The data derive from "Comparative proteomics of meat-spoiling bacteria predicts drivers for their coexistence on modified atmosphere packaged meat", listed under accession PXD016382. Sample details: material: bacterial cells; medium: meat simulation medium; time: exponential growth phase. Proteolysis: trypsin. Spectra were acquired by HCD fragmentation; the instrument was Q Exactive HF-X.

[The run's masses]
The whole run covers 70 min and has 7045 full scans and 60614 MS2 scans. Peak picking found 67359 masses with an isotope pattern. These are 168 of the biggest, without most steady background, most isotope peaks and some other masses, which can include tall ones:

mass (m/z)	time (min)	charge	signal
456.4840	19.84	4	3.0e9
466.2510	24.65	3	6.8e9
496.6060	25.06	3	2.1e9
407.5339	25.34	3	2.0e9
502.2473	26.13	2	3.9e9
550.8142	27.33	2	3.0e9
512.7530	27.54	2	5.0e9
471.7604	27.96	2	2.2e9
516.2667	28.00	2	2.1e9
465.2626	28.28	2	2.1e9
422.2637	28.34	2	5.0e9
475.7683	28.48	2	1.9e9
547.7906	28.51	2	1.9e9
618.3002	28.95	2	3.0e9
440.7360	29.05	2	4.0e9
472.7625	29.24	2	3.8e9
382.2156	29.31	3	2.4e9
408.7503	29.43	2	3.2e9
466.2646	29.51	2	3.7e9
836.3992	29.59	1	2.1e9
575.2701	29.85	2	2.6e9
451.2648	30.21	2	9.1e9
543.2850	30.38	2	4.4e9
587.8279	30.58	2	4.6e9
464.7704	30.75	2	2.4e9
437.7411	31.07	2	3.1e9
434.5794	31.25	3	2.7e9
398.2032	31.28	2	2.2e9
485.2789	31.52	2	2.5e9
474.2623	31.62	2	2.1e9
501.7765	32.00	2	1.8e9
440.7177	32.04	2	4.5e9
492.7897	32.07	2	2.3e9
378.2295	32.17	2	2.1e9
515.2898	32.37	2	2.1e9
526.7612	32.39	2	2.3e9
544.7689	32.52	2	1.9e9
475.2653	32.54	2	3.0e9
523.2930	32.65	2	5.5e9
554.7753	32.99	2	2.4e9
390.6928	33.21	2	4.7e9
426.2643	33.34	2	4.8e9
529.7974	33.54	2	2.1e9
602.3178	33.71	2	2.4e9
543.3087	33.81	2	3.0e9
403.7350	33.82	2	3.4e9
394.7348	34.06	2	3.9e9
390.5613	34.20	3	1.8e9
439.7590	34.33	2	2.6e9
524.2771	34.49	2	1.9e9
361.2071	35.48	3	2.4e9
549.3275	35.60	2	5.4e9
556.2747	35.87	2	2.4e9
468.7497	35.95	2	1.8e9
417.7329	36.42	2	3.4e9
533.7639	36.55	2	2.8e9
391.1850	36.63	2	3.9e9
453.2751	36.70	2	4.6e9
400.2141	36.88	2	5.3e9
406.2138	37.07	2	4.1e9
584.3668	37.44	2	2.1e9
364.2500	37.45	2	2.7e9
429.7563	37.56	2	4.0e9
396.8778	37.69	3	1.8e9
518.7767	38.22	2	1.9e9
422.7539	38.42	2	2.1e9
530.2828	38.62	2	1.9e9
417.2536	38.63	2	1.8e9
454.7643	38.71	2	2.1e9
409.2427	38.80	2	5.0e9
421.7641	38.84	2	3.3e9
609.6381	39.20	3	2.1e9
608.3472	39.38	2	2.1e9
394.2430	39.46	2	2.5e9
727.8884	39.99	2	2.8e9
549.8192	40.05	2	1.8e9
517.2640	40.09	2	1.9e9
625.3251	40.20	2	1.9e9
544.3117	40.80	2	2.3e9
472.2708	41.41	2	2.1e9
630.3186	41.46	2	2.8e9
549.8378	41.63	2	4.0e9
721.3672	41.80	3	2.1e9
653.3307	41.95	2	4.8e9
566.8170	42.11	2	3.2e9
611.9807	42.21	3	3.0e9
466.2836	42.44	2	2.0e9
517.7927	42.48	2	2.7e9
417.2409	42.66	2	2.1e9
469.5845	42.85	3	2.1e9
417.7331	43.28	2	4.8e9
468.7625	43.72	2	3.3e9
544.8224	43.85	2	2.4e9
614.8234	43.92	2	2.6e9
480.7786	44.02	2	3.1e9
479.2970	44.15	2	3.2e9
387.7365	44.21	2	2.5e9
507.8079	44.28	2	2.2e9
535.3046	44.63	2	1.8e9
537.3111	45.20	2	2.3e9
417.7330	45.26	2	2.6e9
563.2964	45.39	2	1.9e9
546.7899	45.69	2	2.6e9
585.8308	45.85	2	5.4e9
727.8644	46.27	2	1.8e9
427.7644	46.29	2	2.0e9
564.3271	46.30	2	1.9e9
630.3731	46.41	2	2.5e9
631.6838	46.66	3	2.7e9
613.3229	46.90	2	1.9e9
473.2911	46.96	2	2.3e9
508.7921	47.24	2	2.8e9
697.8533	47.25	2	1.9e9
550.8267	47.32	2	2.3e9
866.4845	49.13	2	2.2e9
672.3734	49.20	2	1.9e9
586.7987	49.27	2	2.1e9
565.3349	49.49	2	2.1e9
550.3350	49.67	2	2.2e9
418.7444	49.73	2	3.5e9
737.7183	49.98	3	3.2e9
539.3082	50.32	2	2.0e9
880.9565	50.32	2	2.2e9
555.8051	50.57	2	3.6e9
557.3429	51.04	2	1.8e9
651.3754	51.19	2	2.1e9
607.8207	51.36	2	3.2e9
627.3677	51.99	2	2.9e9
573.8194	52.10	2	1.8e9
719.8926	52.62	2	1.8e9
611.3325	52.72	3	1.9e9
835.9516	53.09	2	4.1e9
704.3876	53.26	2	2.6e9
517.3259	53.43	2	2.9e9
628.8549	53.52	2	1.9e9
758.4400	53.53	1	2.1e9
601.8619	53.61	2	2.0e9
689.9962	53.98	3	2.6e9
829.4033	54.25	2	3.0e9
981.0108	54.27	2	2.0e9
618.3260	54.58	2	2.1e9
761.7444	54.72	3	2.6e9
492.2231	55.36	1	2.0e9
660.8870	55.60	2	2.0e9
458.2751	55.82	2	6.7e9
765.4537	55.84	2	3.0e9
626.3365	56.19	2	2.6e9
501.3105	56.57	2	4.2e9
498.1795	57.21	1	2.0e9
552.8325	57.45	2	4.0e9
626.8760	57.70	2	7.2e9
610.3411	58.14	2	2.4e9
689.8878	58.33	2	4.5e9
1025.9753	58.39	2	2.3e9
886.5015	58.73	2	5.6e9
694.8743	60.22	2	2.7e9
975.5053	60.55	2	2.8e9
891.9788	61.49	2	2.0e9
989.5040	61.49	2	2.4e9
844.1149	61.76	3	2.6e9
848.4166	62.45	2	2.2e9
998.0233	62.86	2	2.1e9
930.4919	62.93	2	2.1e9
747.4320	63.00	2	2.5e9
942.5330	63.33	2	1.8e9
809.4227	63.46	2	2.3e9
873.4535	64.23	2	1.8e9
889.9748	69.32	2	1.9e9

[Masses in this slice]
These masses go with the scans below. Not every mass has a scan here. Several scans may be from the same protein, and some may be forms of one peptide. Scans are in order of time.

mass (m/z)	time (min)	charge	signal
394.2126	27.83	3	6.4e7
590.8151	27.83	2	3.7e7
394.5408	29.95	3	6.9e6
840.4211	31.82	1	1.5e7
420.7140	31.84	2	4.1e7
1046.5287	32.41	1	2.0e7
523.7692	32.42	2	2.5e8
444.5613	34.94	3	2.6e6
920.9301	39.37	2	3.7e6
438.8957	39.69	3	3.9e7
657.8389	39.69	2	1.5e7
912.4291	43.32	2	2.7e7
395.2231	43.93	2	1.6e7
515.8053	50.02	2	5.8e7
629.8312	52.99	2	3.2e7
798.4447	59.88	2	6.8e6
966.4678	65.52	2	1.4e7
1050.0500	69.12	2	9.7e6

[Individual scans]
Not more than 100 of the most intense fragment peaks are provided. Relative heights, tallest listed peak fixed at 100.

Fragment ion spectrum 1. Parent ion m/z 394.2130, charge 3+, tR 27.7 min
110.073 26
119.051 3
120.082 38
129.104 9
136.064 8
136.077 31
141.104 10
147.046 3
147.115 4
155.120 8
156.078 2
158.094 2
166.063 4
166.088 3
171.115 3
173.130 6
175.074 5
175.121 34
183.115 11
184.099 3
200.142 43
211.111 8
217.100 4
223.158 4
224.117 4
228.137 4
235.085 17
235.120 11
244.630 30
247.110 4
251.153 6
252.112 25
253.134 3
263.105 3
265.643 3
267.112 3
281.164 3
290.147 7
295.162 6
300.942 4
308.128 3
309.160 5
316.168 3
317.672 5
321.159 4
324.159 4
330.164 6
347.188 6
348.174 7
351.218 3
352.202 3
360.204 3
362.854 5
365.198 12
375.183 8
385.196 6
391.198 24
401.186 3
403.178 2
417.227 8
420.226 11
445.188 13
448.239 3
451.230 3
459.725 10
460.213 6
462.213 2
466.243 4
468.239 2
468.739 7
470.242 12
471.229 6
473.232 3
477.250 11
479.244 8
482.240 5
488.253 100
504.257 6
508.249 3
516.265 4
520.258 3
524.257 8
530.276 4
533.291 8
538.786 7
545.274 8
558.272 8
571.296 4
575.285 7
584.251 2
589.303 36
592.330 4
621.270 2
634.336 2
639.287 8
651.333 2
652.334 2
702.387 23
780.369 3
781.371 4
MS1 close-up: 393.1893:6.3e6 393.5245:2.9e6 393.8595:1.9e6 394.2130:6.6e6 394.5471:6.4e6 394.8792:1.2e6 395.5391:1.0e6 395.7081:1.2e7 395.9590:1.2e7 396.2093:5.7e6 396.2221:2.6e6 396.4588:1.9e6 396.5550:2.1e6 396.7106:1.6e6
Fragment matches: 110.073 is imm H, 158.094 is y1-NH3, 175.121 is y1, 200.142 is a2, 211.111 is b2-NH3, 223.158 is int. HI-CO, 224.117 is int. NH-CO, 228.137 is b2, 244.630 is y4^2+, 251.153 is int. HI, 252.112 is int. NH, 290.147 is y2, 347.188 is b6^2+, 352.202 is int. HIT, 365.198 is int. INH, 391.198 is y3, 420.226 is y7^2+, 462.213 is b4-NH3, 466.243 is int. NHIT, 468.239 is y8-H2O^2+, 468.739 is y8-NH3^2+, 470.242 is y4-H2O, 471.229 is y4-NH3, 477.250 is y8^2+, 479.244 is b4, 488.253 is y4, 571.296 is y5-H2O, 589.303 is y5, 592.330 is b5, 702.387 is y6
Rank 1: NINHITPTDR (99%)
Protein: Protein DltD (C122C_0444, A0ABP2B599)
Probably mixed in: YPHEFSGGQR (3+, m/z 393.19): 360.204 is y3, 417.227 is y4, 504.257 is y5, 651.333 is y6, 780.369 is y7

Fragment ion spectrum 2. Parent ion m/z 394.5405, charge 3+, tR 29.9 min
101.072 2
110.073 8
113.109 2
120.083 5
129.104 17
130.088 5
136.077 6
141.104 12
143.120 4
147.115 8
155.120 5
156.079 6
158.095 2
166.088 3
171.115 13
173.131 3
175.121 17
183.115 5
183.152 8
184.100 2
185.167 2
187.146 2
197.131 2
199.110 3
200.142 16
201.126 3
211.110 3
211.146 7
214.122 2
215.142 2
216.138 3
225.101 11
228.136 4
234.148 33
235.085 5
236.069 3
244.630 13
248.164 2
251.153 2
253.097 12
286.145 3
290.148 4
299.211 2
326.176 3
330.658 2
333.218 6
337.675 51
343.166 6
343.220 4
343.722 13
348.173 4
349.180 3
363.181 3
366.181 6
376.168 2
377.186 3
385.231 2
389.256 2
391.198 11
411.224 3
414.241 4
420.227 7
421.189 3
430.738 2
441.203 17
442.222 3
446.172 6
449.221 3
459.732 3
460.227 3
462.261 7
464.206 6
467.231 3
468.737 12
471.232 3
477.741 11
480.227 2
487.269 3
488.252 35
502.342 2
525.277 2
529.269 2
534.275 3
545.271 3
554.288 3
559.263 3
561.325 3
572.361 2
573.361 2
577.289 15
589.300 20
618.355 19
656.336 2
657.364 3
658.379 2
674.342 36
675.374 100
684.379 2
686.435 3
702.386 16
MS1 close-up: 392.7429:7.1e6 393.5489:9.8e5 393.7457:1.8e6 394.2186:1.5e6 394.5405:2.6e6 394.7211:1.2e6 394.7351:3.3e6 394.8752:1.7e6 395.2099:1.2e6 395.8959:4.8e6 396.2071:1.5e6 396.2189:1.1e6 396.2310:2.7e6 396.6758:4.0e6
Against scan 1, the neutral mass is about 0.98 Da heavier. The peaks in common include that scan's y1, y2, y3, y4, y4^2+, y5, y6 and y7^2+. Shifted by that mass, divided by the ion's charge: that scan's b4 to 480.227, y8^2+ to 477.741.
Fragment matches: 110.073 is imm H, 158.095 is y1-NH3, 175.121 is y1, 200.142 is a2, 211.110 is b2-NH3, 228.136 is b2, 244.630 is y4^2+, 290.148 is y2, 343.166 is b3, 366.181 is int. IN(+0.98)H, 391.198 is y3, 411.224 is y7-H2O^2+, 420.227 is y7^2+, 467.231 is int. N(+0.98)HIT, 468.737 is y8-H2O^2+, 477.741 is y8^2+, 480.227 is b4, 488.252 is y4, 525.277 is y9-H2O^2+, 589.300 is y5, 684.379 is y6-H2O, 702.386 is y6
Rank 1: NIN(+0.98)HITPTDR (99%)
Protein: Protein DltD (C122C_0444, A0ABP2B599)

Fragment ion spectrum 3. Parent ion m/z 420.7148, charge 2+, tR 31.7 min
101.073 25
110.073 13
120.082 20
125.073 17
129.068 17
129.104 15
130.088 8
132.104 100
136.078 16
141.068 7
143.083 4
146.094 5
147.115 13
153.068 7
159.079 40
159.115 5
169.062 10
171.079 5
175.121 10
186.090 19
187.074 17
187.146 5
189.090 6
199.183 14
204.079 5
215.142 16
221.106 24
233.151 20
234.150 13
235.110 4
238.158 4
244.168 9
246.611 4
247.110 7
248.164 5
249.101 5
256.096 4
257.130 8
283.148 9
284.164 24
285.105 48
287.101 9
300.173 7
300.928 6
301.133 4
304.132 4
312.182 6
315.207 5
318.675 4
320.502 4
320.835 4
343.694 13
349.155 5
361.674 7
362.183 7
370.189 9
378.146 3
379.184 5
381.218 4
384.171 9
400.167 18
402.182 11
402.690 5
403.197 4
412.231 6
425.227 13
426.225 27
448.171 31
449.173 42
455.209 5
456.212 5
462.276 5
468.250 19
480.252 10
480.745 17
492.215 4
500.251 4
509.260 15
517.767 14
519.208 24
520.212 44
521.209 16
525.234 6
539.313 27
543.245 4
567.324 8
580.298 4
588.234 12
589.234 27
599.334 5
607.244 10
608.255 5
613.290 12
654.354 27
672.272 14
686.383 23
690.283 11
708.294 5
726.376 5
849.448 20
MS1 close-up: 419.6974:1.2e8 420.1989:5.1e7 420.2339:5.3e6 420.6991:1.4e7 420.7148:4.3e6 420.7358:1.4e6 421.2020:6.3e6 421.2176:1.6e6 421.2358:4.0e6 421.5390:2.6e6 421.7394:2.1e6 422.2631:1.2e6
Fragment matches: 120.082 is imm F, 129.104 is y1-H2O, 130.088 is y1-NH3, 147.115 is y1, 159.079 is a2, 169.062 is b2-H2O, 187.074 is b2, 234.150 is y2, 256.096 is b3-H2O, 284.164 is y5^2+, 318.675 is y6-H2O^2+, 381.218 is y3, 468.250 is y4, 567.324 is y5, 654.354 is y6
Rank 1: DASVSFSK (98%)
Protein: Protein DltD (C122C_0444, A0ABP2B599)

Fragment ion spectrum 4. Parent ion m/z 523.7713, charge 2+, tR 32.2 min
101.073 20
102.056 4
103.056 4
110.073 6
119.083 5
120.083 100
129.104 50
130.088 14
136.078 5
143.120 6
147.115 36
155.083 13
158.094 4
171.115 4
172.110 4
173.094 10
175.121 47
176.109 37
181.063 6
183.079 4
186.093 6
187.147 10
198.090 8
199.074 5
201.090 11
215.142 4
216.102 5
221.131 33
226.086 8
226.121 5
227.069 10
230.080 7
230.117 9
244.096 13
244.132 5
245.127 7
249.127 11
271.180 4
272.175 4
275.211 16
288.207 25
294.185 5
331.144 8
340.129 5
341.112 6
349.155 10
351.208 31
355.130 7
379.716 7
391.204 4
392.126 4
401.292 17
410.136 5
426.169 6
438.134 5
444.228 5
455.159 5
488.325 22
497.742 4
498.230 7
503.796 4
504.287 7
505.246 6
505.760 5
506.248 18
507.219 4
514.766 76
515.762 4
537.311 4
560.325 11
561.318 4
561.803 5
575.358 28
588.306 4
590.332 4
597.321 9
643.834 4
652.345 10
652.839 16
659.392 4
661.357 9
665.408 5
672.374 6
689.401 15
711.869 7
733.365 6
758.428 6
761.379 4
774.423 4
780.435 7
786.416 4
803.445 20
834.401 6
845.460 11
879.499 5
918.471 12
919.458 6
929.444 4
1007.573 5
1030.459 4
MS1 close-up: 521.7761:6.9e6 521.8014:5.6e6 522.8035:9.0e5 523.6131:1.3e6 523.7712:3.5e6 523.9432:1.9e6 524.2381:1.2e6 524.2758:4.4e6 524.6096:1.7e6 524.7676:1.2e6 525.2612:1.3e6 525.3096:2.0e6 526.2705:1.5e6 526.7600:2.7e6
Fragment matches: 101.073 is a1, 158.094 is y1-NH3, 175.121 is y1, 216.102 is a2, 226.086 is b2-H2O, 227.069 is b2-NH3, 244.096 is b2, 271.180 is y2-NH3, 288.207 is y2, 340.129 is b3-H2O, 341.112 is b3-NH3, 401.292 is y3, 455.159 is b4-NH3, 488.325 is y4, 514.766 is prec-H2O^2+, 575.358 is y5, 672.374 is y6-NH3, 689.401 is y6, 786.416 is y7-NH3, 803.445 is y7, 918.471 is y8
Rank 1: QDNNSSLLR (99%)
Protein: Protein DltD (C122C_0444, A0ABP2B599)

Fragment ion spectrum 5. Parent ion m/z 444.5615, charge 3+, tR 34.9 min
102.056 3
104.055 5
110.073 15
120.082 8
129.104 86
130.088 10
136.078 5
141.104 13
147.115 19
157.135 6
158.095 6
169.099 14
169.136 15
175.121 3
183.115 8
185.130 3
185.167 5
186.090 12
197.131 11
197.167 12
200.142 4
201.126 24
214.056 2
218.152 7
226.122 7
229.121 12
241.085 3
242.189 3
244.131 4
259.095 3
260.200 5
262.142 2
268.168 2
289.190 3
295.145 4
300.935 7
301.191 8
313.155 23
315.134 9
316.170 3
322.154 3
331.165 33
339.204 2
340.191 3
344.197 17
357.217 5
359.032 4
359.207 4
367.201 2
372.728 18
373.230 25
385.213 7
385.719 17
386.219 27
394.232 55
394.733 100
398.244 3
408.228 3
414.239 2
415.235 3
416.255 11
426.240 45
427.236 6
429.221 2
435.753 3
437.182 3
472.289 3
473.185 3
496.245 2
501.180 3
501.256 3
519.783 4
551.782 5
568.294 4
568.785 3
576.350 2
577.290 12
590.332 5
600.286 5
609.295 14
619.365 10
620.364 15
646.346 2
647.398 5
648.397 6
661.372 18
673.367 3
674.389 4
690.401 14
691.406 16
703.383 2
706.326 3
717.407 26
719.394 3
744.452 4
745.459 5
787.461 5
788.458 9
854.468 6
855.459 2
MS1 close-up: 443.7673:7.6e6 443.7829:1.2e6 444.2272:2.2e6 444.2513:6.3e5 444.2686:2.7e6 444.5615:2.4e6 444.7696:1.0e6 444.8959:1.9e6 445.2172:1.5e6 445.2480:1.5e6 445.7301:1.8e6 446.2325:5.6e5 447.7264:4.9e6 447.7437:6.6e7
Fragment matches: 104.055 is imm M, 110.073 is imm H, 129.104 is y1-H2O, 130.088 is y1-NH3, 147.115 is y1, 200.142 is y2-H2O, 201.126 is a2, 218.152 is y2, 229.121 is b2, 289.190 is y3, 359.207 is y7^2+, 501.256 is y9^2+, 519.783 is y10-CH4SO^2+, 551.782 is y10^2+, 600.286 is y11-H2O^2+, 609.295 is y11^2+, 717.407 is y7, 854.468 is y8
Rank 1: LDTM(+15.99)HPSMLAAK as its M+1 isotope (98%)
Protein: Protein DltD (C122C_0444, A0ABP2B599)

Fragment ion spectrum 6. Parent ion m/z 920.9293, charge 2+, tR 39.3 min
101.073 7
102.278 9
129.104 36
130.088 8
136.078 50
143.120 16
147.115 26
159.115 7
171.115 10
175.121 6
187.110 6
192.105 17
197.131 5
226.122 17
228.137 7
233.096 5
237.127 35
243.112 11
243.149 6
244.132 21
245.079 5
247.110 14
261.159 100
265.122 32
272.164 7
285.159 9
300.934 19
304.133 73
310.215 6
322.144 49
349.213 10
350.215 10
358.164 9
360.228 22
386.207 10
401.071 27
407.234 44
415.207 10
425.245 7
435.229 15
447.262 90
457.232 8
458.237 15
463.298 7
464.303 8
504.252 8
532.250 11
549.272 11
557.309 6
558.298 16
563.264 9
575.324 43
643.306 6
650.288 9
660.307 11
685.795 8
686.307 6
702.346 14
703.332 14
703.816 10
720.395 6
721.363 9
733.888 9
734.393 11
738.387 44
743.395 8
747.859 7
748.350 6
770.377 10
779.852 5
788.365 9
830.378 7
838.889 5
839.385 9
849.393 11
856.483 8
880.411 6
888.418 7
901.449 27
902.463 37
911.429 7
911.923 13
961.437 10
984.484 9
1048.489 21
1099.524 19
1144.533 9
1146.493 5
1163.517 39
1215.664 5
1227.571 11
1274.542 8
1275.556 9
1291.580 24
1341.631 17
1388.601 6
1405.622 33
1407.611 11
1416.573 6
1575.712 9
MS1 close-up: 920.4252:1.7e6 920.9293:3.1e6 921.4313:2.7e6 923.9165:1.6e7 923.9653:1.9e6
Fragment matches: 101.073 is imm Q, 129.104 is y1-H2O, 130.088 is y1-NH3, 136.078 is imm Y, 143.120 is int. GL-CO, 147.115 is y1, 159.115 is int. SV-CO, 171.115 is int. GL, 187.110 is int. SV, 228.137 is int. LN, 237.127 is a2, 243.112 is int. NQ, 243.149 is y2-H2O, 244.132 is y2-NH3, 247.110 is b2-H2O, 261.159 is y2, 265.122 is b2, 272.164 is int. TGL, 285.159 is int. GLN, 304.133 is b3-H2O, 322.144 is b3, 360.228 is y3, 386.207 is int. TGLN, 407.234 is a4, 435.229 is b4, 447.262 is y4, 532.250 is b5-NH3, 549.272 is b5, 557.309 is y5-H2O, 558.298 is y5-NH3, 575.324 is y5, 660.307 is b6-NH3, 721.363 is y6-NH3, 738.387 is y6, 779.852 is y13-NH3^2+, 788.365 is y13^2+, 830.378 is y14-NH3^2+, 838.889 is y14^2+, 839.385 is y14^2+ isotope, 901.449 is y7, 911.429 is prec-H2O^2+, 911.923 is prec-NH3^2+, 984.484 is y8-CH4SO, 1048.489 is y8, 1099.524 is y9-CH4SO, 1146.493 is y9-NH3, 1163.517 is y9, 1227.571 is y10-CH4SO, 1274.542 is y10-NH3, 1275.556 is y10-NH3 isotope, 1291.580 is y10, 1341.631 is y11-CH4SO, 1388.601 is y11-NH3, 1405.622 is y11, 1575.712 is y13
Rank 1: YTGLNQDM(+15.99)YYQSVNK as its M+1 isotope (99%)
Protein: Protein DltD (C122C_0444, A0ABP2B599)

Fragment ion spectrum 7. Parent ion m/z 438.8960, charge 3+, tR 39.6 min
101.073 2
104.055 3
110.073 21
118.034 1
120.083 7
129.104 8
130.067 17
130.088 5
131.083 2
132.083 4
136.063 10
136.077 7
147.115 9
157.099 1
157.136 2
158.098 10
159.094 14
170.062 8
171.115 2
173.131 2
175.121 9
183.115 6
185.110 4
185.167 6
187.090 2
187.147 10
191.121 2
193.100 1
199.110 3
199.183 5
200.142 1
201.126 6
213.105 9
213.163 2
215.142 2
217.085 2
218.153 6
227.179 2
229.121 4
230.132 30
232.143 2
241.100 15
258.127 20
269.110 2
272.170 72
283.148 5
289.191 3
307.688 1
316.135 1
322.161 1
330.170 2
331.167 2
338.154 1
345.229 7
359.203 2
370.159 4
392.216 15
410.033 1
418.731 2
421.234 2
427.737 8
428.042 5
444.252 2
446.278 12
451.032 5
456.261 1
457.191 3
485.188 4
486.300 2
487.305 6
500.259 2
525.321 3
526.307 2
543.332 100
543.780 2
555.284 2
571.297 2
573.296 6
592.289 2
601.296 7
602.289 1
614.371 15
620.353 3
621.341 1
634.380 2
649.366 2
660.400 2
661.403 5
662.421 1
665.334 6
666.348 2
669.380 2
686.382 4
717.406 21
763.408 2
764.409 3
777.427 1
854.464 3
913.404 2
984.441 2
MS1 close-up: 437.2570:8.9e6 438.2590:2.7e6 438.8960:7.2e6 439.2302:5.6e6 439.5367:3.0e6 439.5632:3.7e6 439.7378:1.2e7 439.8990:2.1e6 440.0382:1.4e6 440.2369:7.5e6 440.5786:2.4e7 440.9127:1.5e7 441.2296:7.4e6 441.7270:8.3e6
Fragment matches: 104.055 is imm M, 110.073 is imm H, 129.104 is y1-H2O, 130.088 is y1-NH3, 147.115 is y1, 200.142 is y2-H2O, 201.126 is a2, 218.153 is y2, 229.121 is b2, 289.191 is y3, 330.170 is b3, 359.203 is y7^2+, 418.731 is y8-H2O^2+, 427.737 is y8^2+, 543.780 is y10^2+, 592.289 is y11-H2O^2+, 601.296 is y11^2+, 620.353 is y6, 717.406 is y7, 854.464 is y8, 913.404 is b8
Rank 1: LDTMHPSMLAAK (99%)
Protein: Protein DltD (C122C_0444, A0ABP2B599)

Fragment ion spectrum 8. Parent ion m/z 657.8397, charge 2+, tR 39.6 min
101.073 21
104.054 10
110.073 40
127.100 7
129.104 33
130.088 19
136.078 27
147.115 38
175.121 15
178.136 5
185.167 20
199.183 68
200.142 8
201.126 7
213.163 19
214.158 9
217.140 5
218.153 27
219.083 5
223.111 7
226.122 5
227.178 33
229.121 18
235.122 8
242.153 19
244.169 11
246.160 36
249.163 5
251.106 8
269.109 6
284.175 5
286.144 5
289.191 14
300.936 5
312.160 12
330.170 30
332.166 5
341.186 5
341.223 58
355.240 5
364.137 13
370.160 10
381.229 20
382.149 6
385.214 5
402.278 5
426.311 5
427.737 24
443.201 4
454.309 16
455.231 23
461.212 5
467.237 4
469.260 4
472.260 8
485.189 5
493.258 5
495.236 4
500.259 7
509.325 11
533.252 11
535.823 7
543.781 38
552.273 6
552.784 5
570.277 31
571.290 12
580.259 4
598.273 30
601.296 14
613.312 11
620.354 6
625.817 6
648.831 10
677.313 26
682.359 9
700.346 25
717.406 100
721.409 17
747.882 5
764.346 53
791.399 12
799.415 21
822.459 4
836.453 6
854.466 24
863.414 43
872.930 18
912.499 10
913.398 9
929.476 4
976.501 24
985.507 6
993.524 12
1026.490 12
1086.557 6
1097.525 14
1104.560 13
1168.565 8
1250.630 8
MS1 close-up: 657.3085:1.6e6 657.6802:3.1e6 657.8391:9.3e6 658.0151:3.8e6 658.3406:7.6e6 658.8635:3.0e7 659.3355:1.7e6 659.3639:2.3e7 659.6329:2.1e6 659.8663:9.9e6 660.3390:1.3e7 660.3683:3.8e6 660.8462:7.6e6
Same neutral mass as scan 7, at another charge and at about the same time. Recurring here: scan 7's y2, y3, y6, y7, y8, y8^2+, y10^2+ and y11^2+.
Fragment matches: 104.054 is imm M, 110.073 is imm H, 129.104 is y1-H2O, 130.088 is y1-NH3, 147.115 is y1, 200.142 is y2-H2O, 201.126 is a2, 218.153 is y2, 219.083 is int. SM, 229.121 is b2, 235.122 is int. HP, 269.109 is int. MH, 289.191 is y3, 312.160 is b3-H2O, 330.170 is b3, 332.166 is int. SML, 370.160 is int. TMH, 402.278 is y4, 427.737 is y8^2+, 443.201 is b4-H2O, 461.212 is b4, 485.189 is int. DTMH, 493.258 is y9^2+, 500.259 is int. PSMLA, 543.781 is y10^2+, 570.277 is a5, 580.259 is b5-H2O, 598.273 is b5, 601.296 is y11^2+, 620.354 is y6, 648.831 is prec-H2O^2+, 677.313 is b6-H2O, 717.406 is y7, 764.346 is b7-H2O, 836.453 is y8-H2O, 854.466 is y8, 913.398 is b8, 985.507 is y9, 1026.490 is b9, 1086.557 is y10, 1097.525 is b10, 1168.565 is b11
Rank 1: LDTMHPSMLAAK (99%)
Protein: Protein DltD (C122C_0444, A0ABP2B599)
Probably mixed in: ILYSMIEQGNTPDKPHK (3+, m/z 657.68): 227.178 is b2, 284.175 is y2, 381.229 is y3, 509.325 is y4, 721.409 is b6, 822.459 is y7, 993.524 is y9, 1250.630 is b11

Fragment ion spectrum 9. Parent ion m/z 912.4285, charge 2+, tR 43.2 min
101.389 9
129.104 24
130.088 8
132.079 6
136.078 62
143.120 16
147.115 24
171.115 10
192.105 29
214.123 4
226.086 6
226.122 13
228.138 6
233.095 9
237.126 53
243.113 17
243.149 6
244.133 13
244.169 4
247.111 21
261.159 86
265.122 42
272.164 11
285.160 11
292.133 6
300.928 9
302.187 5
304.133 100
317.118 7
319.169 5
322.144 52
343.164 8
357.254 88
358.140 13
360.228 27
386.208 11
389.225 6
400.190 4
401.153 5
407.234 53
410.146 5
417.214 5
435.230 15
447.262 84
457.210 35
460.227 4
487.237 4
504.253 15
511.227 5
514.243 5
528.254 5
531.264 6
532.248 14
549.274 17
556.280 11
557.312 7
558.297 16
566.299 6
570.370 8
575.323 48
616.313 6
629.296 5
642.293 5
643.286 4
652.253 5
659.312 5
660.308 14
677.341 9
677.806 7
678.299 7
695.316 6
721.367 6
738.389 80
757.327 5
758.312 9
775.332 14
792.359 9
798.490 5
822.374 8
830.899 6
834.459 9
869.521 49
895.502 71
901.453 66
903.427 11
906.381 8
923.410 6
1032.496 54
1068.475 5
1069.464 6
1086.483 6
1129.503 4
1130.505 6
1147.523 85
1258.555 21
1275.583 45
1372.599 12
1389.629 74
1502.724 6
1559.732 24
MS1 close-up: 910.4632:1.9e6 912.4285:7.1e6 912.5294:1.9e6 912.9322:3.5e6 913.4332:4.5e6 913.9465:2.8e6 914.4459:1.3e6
Fragment matches: 129.104 is y1-H2O, 130.088 is y1-NH3, 136.078 is imm Y, 143.120 is int. GL-CO, 147.115 is y1, 171.115 is int. GL, 214.123 is int. VN, 228.138 is int. LN, 237.126 is a2, 243.113 is int. NQ, 243.149 is y2-H2O, 244.133 is y2-NH3, 247.111 is b2-H2O, 261.159 is y2, 265.122 is b2, 272.164 is int. TGL, 285.160 is int. GLN, 292.133 is int. YQ, 304.133 is b3-H2O, 322.144 is b3, 358.140 is int. NQD, 360.228 is y3, 386.208 is int. TGLN, 407.234 is a4, 410.146 is int. DMY, 435.230 is b4, 447.262 is y4, 531.264 is b5-H2O, 532.248 is b5-NH3, 549.274 is b5, 557.312 is y5-H2O, 558.297 is y5-NH3, 575.323 is y5, 629.296 is y10-H2O^2+, 660.308 is b6-NH3, 677.341 is b6, 695.316 is y11^2+, 721.367 is y6-NH3, 738.389 is y6, 775.332 is b7-NH3, 792.359 is b7, 830.899 is y14^2+, 901.453 is y7, 903.427 is prec-H2O^2+, 906.381 is b8-NH3, 923.410 is b8, 1032.496 is y8, 1129.503 is y9-H2O, 1130.505 is y9-NH3, 1147.523 is y9, 1258.555 is y10-NH3, 1275.583 is y10, 1372.599 is y11-NH3, 1389.629 is y11, 1502.724 is y12, 1559.732 is y13
Rank 1: YTGLNQDMYYQSVNK (99%)
Protein: Protein DltD (C122C_0444, A0ABP2B599)

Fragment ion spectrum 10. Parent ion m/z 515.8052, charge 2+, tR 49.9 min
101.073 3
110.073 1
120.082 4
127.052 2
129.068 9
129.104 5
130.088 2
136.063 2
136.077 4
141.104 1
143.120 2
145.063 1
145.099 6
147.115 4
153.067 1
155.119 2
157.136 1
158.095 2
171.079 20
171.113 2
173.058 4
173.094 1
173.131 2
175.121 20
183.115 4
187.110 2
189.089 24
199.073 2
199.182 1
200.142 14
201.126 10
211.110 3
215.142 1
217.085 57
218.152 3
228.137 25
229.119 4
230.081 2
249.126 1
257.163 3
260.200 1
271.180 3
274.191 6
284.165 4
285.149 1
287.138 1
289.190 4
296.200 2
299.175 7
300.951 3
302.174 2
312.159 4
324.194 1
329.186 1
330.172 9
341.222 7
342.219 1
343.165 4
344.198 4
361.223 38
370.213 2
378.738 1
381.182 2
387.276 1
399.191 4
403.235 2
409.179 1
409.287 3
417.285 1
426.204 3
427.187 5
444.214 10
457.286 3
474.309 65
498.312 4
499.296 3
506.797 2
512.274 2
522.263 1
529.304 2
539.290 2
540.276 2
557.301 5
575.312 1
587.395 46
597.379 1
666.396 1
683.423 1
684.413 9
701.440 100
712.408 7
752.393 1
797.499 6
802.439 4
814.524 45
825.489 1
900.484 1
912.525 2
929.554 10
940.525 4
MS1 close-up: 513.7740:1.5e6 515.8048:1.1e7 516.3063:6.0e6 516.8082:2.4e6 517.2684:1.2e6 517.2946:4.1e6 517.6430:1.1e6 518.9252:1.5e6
Fragment matches: 158.095 is y1-NH3, 173.131 is int. LS-CO, 175.121 is y1, 183.115 is int. LS-H2O, 187.110 is int. SV, 189.089 is a2, 199.073 is b2-H2O, 200.142 is int. IN-CO, 201.126 is int. LS, 217.085 is b2, 228.137 is int. IN, 229.119 is int. DI, 257.163 is y2-NH3, 274.191 is y2, 302.174 is a3, 312.159 is b3-H2O, 330.172 is b3, 341.222 is int. INL, 342.219 is y6-H2O^2+, 343.165 is int. DIN, 344.198 is y3-NH3, 361.223 is y3, 426.204 is b4-H2O, 427.187 is b4-NH3, 444.214 is b4, 457.286 is y4-NH3, 474.309 is y4, 506.797 is prec-H2O^2+, 529.304 is a5, 539.290 is b5-H2O, 540.276 is b5-NH3, 557.301 is b5, 587.395 is y5, 683.423 is y6-H2O, 684.413 is y6-NH3, 701.440 is y6, 797.499 is y7-NH3, 814.524 is y7, 912.525 is y8-NH3, 929.554 is y8
Rank 1: TDINLLSVR (99%)
Protein: Protein DltD (C122C_0444, A0ABP2B599)

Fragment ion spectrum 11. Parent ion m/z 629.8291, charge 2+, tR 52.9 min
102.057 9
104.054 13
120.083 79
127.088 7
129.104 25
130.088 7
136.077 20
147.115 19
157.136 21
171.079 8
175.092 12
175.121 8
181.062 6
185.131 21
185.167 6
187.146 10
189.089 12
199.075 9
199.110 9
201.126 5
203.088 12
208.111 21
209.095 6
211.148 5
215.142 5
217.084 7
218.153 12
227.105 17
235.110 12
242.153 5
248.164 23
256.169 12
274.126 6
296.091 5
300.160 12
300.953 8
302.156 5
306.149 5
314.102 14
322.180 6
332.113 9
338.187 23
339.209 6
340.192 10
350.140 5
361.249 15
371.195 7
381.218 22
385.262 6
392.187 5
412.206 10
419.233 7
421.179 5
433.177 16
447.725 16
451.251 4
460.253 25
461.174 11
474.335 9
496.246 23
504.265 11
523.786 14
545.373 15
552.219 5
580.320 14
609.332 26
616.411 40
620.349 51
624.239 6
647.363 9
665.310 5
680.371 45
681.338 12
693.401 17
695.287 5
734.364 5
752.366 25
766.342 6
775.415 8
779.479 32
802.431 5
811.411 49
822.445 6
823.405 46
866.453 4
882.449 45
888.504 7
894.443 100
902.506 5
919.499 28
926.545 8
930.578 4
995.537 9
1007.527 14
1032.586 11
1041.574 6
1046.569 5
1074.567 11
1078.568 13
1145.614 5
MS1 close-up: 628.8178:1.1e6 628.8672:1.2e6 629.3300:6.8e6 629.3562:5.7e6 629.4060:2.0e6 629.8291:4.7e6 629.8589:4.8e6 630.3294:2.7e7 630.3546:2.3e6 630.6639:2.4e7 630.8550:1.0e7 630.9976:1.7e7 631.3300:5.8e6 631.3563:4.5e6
Fragment matches: 102.057 is a1, 120.083 is imm F, 129.104 is y1-H2O, 130.088 is y1-NH3, 136.077 is imm Y, 147.115 is y1, 189.089 is a2, 199.075 is b2-H2O, 217.084 is b2, 248.164 is y2, 256.169 is int. AAL, 306.149 is int. YAA, 314.102 is b3-H2O, 332.113 is b3, 350.140 is int. SDF, 361.249 is y3, 419.233 is int. YAAL, 461.174 is b4-H2O, 474.335 is y4, 545.373 is y5, 616.411 is y6, 624.239 is b5-H2O, 779.479 is y7, 926.545 is y8, 1041.574 is y9
Rank 1: ESDFYAALITK as its M+1 isotope (99%)
Protein: Protein DltD (C122C_0444, A0ABP2B599)

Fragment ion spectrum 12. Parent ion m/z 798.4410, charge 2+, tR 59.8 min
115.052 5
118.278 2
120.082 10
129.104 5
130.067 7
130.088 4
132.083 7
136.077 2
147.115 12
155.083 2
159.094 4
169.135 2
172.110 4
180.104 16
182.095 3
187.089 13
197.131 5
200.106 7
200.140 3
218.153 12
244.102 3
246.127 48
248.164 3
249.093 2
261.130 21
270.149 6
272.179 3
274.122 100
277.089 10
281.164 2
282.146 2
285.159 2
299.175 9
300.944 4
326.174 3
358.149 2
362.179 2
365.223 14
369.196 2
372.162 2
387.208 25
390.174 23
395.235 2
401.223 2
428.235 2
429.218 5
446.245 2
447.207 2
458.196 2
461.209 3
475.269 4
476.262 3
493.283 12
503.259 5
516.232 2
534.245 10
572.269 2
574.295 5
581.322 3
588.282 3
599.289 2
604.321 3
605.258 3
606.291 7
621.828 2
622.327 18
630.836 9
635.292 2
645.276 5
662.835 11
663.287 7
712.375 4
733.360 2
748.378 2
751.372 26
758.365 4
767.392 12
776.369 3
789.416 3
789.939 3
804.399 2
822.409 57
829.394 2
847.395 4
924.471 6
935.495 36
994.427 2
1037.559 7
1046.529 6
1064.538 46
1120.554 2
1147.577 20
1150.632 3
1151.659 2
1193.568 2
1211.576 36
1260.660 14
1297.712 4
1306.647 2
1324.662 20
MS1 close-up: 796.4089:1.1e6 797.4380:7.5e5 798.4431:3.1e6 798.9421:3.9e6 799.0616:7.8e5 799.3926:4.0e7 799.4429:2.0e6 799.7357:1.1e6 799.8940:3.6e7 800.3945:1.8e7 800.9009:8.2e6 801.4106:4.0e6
Fragment matches: 120.082 is imm F, 129.104 is y1-H2O, 130.088 is y1-NH3, 147.115 is y1, 159.094 is imm W, 172.110 is a2, 182.095 is b2-H2O, 200.106 is b2, 248.164 is y2, 281.164 is b3-H2O, 282.146 is b3-NH3, 299.175 is b3, 395.235 is y3, 428.235 is b4-H2O, 429.218 is b4-NH3, 446.245 is b4, 581.322 is y4, 924.471 is y7, 1037.559 is y8, 1150.632 is y9, 1297.712 is y10
Rank 1: QAVFIISQQWFTK (90%)
Protein: Protein DltD (C122C_0444, A0ABP2B599)
Probably mixed in: SWLM(+15.99)ELAEEQFAK (2+, m/z 799.39): 218.153 is y2, 274.122 is b2, 365.223 is y3, 387.208 is b3, 493.283 is y4, 534.245 is b4, 622.327 is y5, 663.287 is b5, 751.372 is y6, 776.369 is b6, 822.409 is y7, 935.495 is y8, 1064.538 is y9, 1211.576 is y10, 1324.662 is y11

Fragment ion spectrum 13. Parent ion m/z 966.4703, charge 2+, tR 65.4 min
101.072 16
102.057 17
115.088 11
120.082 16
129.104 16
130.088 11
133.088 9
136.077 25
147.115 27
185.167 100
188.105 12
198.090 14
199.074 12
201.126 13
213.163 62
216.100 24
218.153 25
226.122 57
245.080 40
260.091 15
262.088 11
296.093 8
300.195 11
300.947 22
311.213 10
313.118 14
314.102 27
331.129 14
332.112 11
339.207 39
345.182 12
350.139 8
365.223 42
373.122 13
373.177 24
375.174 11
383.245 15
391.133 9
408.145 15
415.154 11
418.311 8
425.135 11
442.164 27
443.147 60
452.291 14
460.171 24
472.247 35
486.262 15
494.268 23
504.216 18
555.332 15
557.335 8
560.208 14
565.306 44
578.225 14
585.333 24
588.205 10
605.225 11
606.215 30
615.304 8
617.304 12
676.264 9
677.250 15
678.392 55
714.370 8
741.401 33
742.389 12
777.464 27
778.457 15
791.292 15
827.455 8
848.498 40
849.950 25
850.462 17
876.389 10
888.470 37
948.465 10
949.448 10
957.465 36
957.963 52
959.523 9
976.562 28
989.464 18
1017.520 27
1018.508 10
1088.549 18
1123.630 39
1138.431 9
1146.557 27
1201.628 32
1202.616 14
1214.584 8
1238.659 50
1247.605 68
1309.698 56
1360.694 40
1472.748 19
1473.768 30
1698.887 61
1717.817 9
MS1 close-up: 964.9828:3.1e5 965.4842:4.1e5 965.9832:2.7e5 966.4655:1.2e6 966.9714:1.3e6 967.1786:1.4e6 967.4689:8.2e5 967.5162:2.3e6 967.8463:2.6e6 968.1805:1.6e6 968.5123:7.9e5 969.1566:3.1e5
Fragment matches: 101.072 is a1, 102.057 is imm E, 120.082 is imm F, 129.104 is y1-H2O, 130.088 is y1-NH3, 136.077 is imm Y, 147.115 is y1, 188.105 is a2, 198.090 is b2-H2O, 199.074 is b2-NH3, 201.126 is y2-NH3, 216.100 is b2, 218.153 is y2, 245.080 is int. DE, 313.118 is b3-H2O, 314.102 is b3-NH3, 331.129 is b3, 332.112 is int. SDE, 350.139 is int. YAD, 365.223 is y3, 408.145 is int. DEY, 442.164 is b4-H2O, 443.147 is b4-NH3, 460.171 is b4, 494.268 is y4, 565.306 is y5, 605.225 is b5-H2O, 606.215 is b5-NH3, 676.264 is b6-H2O, 677.250 is b6-NH3, 678.392 is y6, 777.464 is y7, 791.292 is b7-H2O, 848.498 is y8, 957.465 is prec-H2O^2+, 957.963 is prec-NH3^2+, 976.562 is y9, 1123.630 is y10, 1238.659 is y11, 1309.698 is y12
Rank 1: QSDEYADFQAVLAEFAK (99%)
Protein: Protein DltD (C122C_0444, A0ABP2B599)
Probably mixed in: VISGDILEM(+15.99)NLPQIITEEFGETAHVK (3+, m/z 967.18): 213.163 is b2, 300.195 is b3, 383.245 is y3, 472.247 is b5, 555.332 is y5, 585.333 is b6, 741.401 is y7, 888.470 is y8, 1017.520 is y9, 1088.549 is b10, 1146.557 is y10, 1201.628 is b11, 1247.605 is y11, 1360.694 is y12, 1698.887 is y15

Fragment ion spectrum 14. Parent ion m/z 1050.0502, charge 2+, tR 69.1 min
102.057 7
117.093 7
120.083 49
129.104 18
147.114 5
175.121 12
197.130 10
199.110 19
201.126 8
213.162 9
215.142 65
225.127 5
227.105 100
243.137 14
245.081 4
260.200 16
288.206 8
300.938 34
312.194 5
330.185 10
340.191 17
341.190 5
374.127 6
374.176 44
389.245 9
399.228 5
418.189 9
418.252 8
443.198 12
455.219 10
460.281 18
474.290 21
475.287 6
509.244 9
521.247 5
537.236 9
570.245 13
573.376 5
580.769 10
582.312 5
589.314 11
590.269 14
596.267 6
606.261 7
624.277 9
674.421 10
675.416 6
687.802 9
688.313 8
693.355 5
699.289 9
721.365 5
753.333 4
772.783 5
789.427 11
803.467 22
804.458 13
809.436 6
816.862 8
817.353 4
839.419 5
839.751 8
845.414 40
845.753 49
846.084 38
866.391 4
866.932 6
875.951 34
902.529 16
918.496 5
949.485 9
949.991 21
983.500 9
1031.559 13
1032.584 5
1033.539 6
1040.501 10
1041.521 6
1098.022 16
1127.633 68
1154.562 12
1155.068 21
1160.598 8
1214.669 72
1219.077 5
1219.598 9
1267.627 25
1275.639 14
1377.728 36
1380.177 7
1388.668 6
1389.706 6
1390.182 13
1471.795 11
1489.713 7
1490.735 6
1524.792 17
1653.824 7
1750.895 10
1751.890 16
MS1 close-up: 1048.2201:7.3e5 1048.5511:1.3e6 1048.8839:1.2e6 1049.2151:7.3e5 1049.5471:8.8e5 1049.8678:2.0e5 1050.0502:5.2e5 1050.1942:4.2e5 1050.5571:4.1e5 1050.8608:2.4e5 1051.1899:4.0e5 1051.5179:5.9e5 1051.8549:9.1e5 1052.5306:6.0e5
Fragment matches: 102.057 is imm E, 120.083 is imm F, 175.121 is y1, 201.126 is b2, 288.206 is y2, 330.185 is b3-H2O, 374.176 is int. FPE, 474.290 is y3, 521.247 is int. FPEF, 537.236 is int. PEFY, 589.314 is y4, 721.365 is b6, 789.427 is y6, 866.932 is y14-H2O^2+, 875.951 is y14^2+, 949.485 is y15^2+, 949.991 is y15^2+ isotope, 1127.633 is y9, 1214.669 is y10, 1377.728 is y11, 1524.792 is y12, 1653.824 is y13, 1750.895 is y14, 1751.890 is y14 isotope
Rank 1: LSFPEFYSPLQTVDWLR as its M+1 isotope (99%)
Protein: Protein DltD (C122C_0444, A0ABP2B599)

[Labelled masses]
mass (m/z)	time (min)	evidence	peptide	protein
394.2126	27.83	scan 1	NINHITPTDR	Protein DltD (A0ABP2B599)
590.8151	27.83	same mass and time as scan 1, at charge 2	NINHITPTDR	Protein DltD (A0ABP2B599)
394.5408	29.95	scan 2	NIN(+0.98)HITPTDR	Protein DltD (A0ABP2B599)
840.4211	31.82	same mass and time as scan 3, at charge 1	DASVSFSK	Protein DltD (A0ABP2B599)
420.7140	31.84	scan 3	DASVSFSK	Protein DltD (A0ABP2B599)
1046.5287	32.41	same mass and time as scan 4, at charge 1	QDNNSSLLR	Protein DltD (A0ABP2B599)
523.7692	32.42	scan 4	QDNNSSLLR	Protein DltD (A0ABP2B599)
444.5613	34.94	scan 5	LDTM(+15.99)HPSMLAAK as its M+1 isotope	Protein DltD (A0ABP2B599)
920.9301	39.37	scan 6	YTGLNQDM(+15.99)YYQSVNK as its M+1 isotope	Protein DltD (A0ABP2B599)
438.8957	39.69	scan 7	LDTMHPSMLAAK	Protein DltD (A0ABP2B599)
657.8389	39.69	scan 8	LDTMHPSMLAAK	Protein DltD (A0ABP2B599)
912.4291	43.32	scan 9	YTGLNQDMYYQSVNK	Protein DltD (A0ABP2B599)
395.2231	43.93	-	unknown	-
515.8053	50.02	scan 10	TDINLLSVR	Protein DltD (A0ABP2B599)
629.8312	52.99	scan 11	ESDFYAALITK as its M+1 isotope	Protein DltD (A0ABP2B599)
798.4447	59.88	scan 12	QAVFIISQQWFTK	Protein DltD (A0ABP2B599)
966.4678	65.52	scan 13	QSDEYADFQAVLAEFAK	Protein DltD (A0ABP2B599)
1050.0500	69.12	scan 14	LSFPEFYSPLQTVDWLR as its M+1 isotope	Protein DltD (A0ABP2B599)

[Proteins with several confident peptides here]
- Scans 1, 2, 3, 4, 5, 6, 7, 8, 9, 10, 11, 12, 13 and 14: 10 peptides of Protein DltD (C122C_0444, A0ABP2B599). These scans cover residues 40-47, 79-90, 125-137, 142-168, 182-192, 202-210, 244-252, 296-312 and 331-345 of its 427 residues.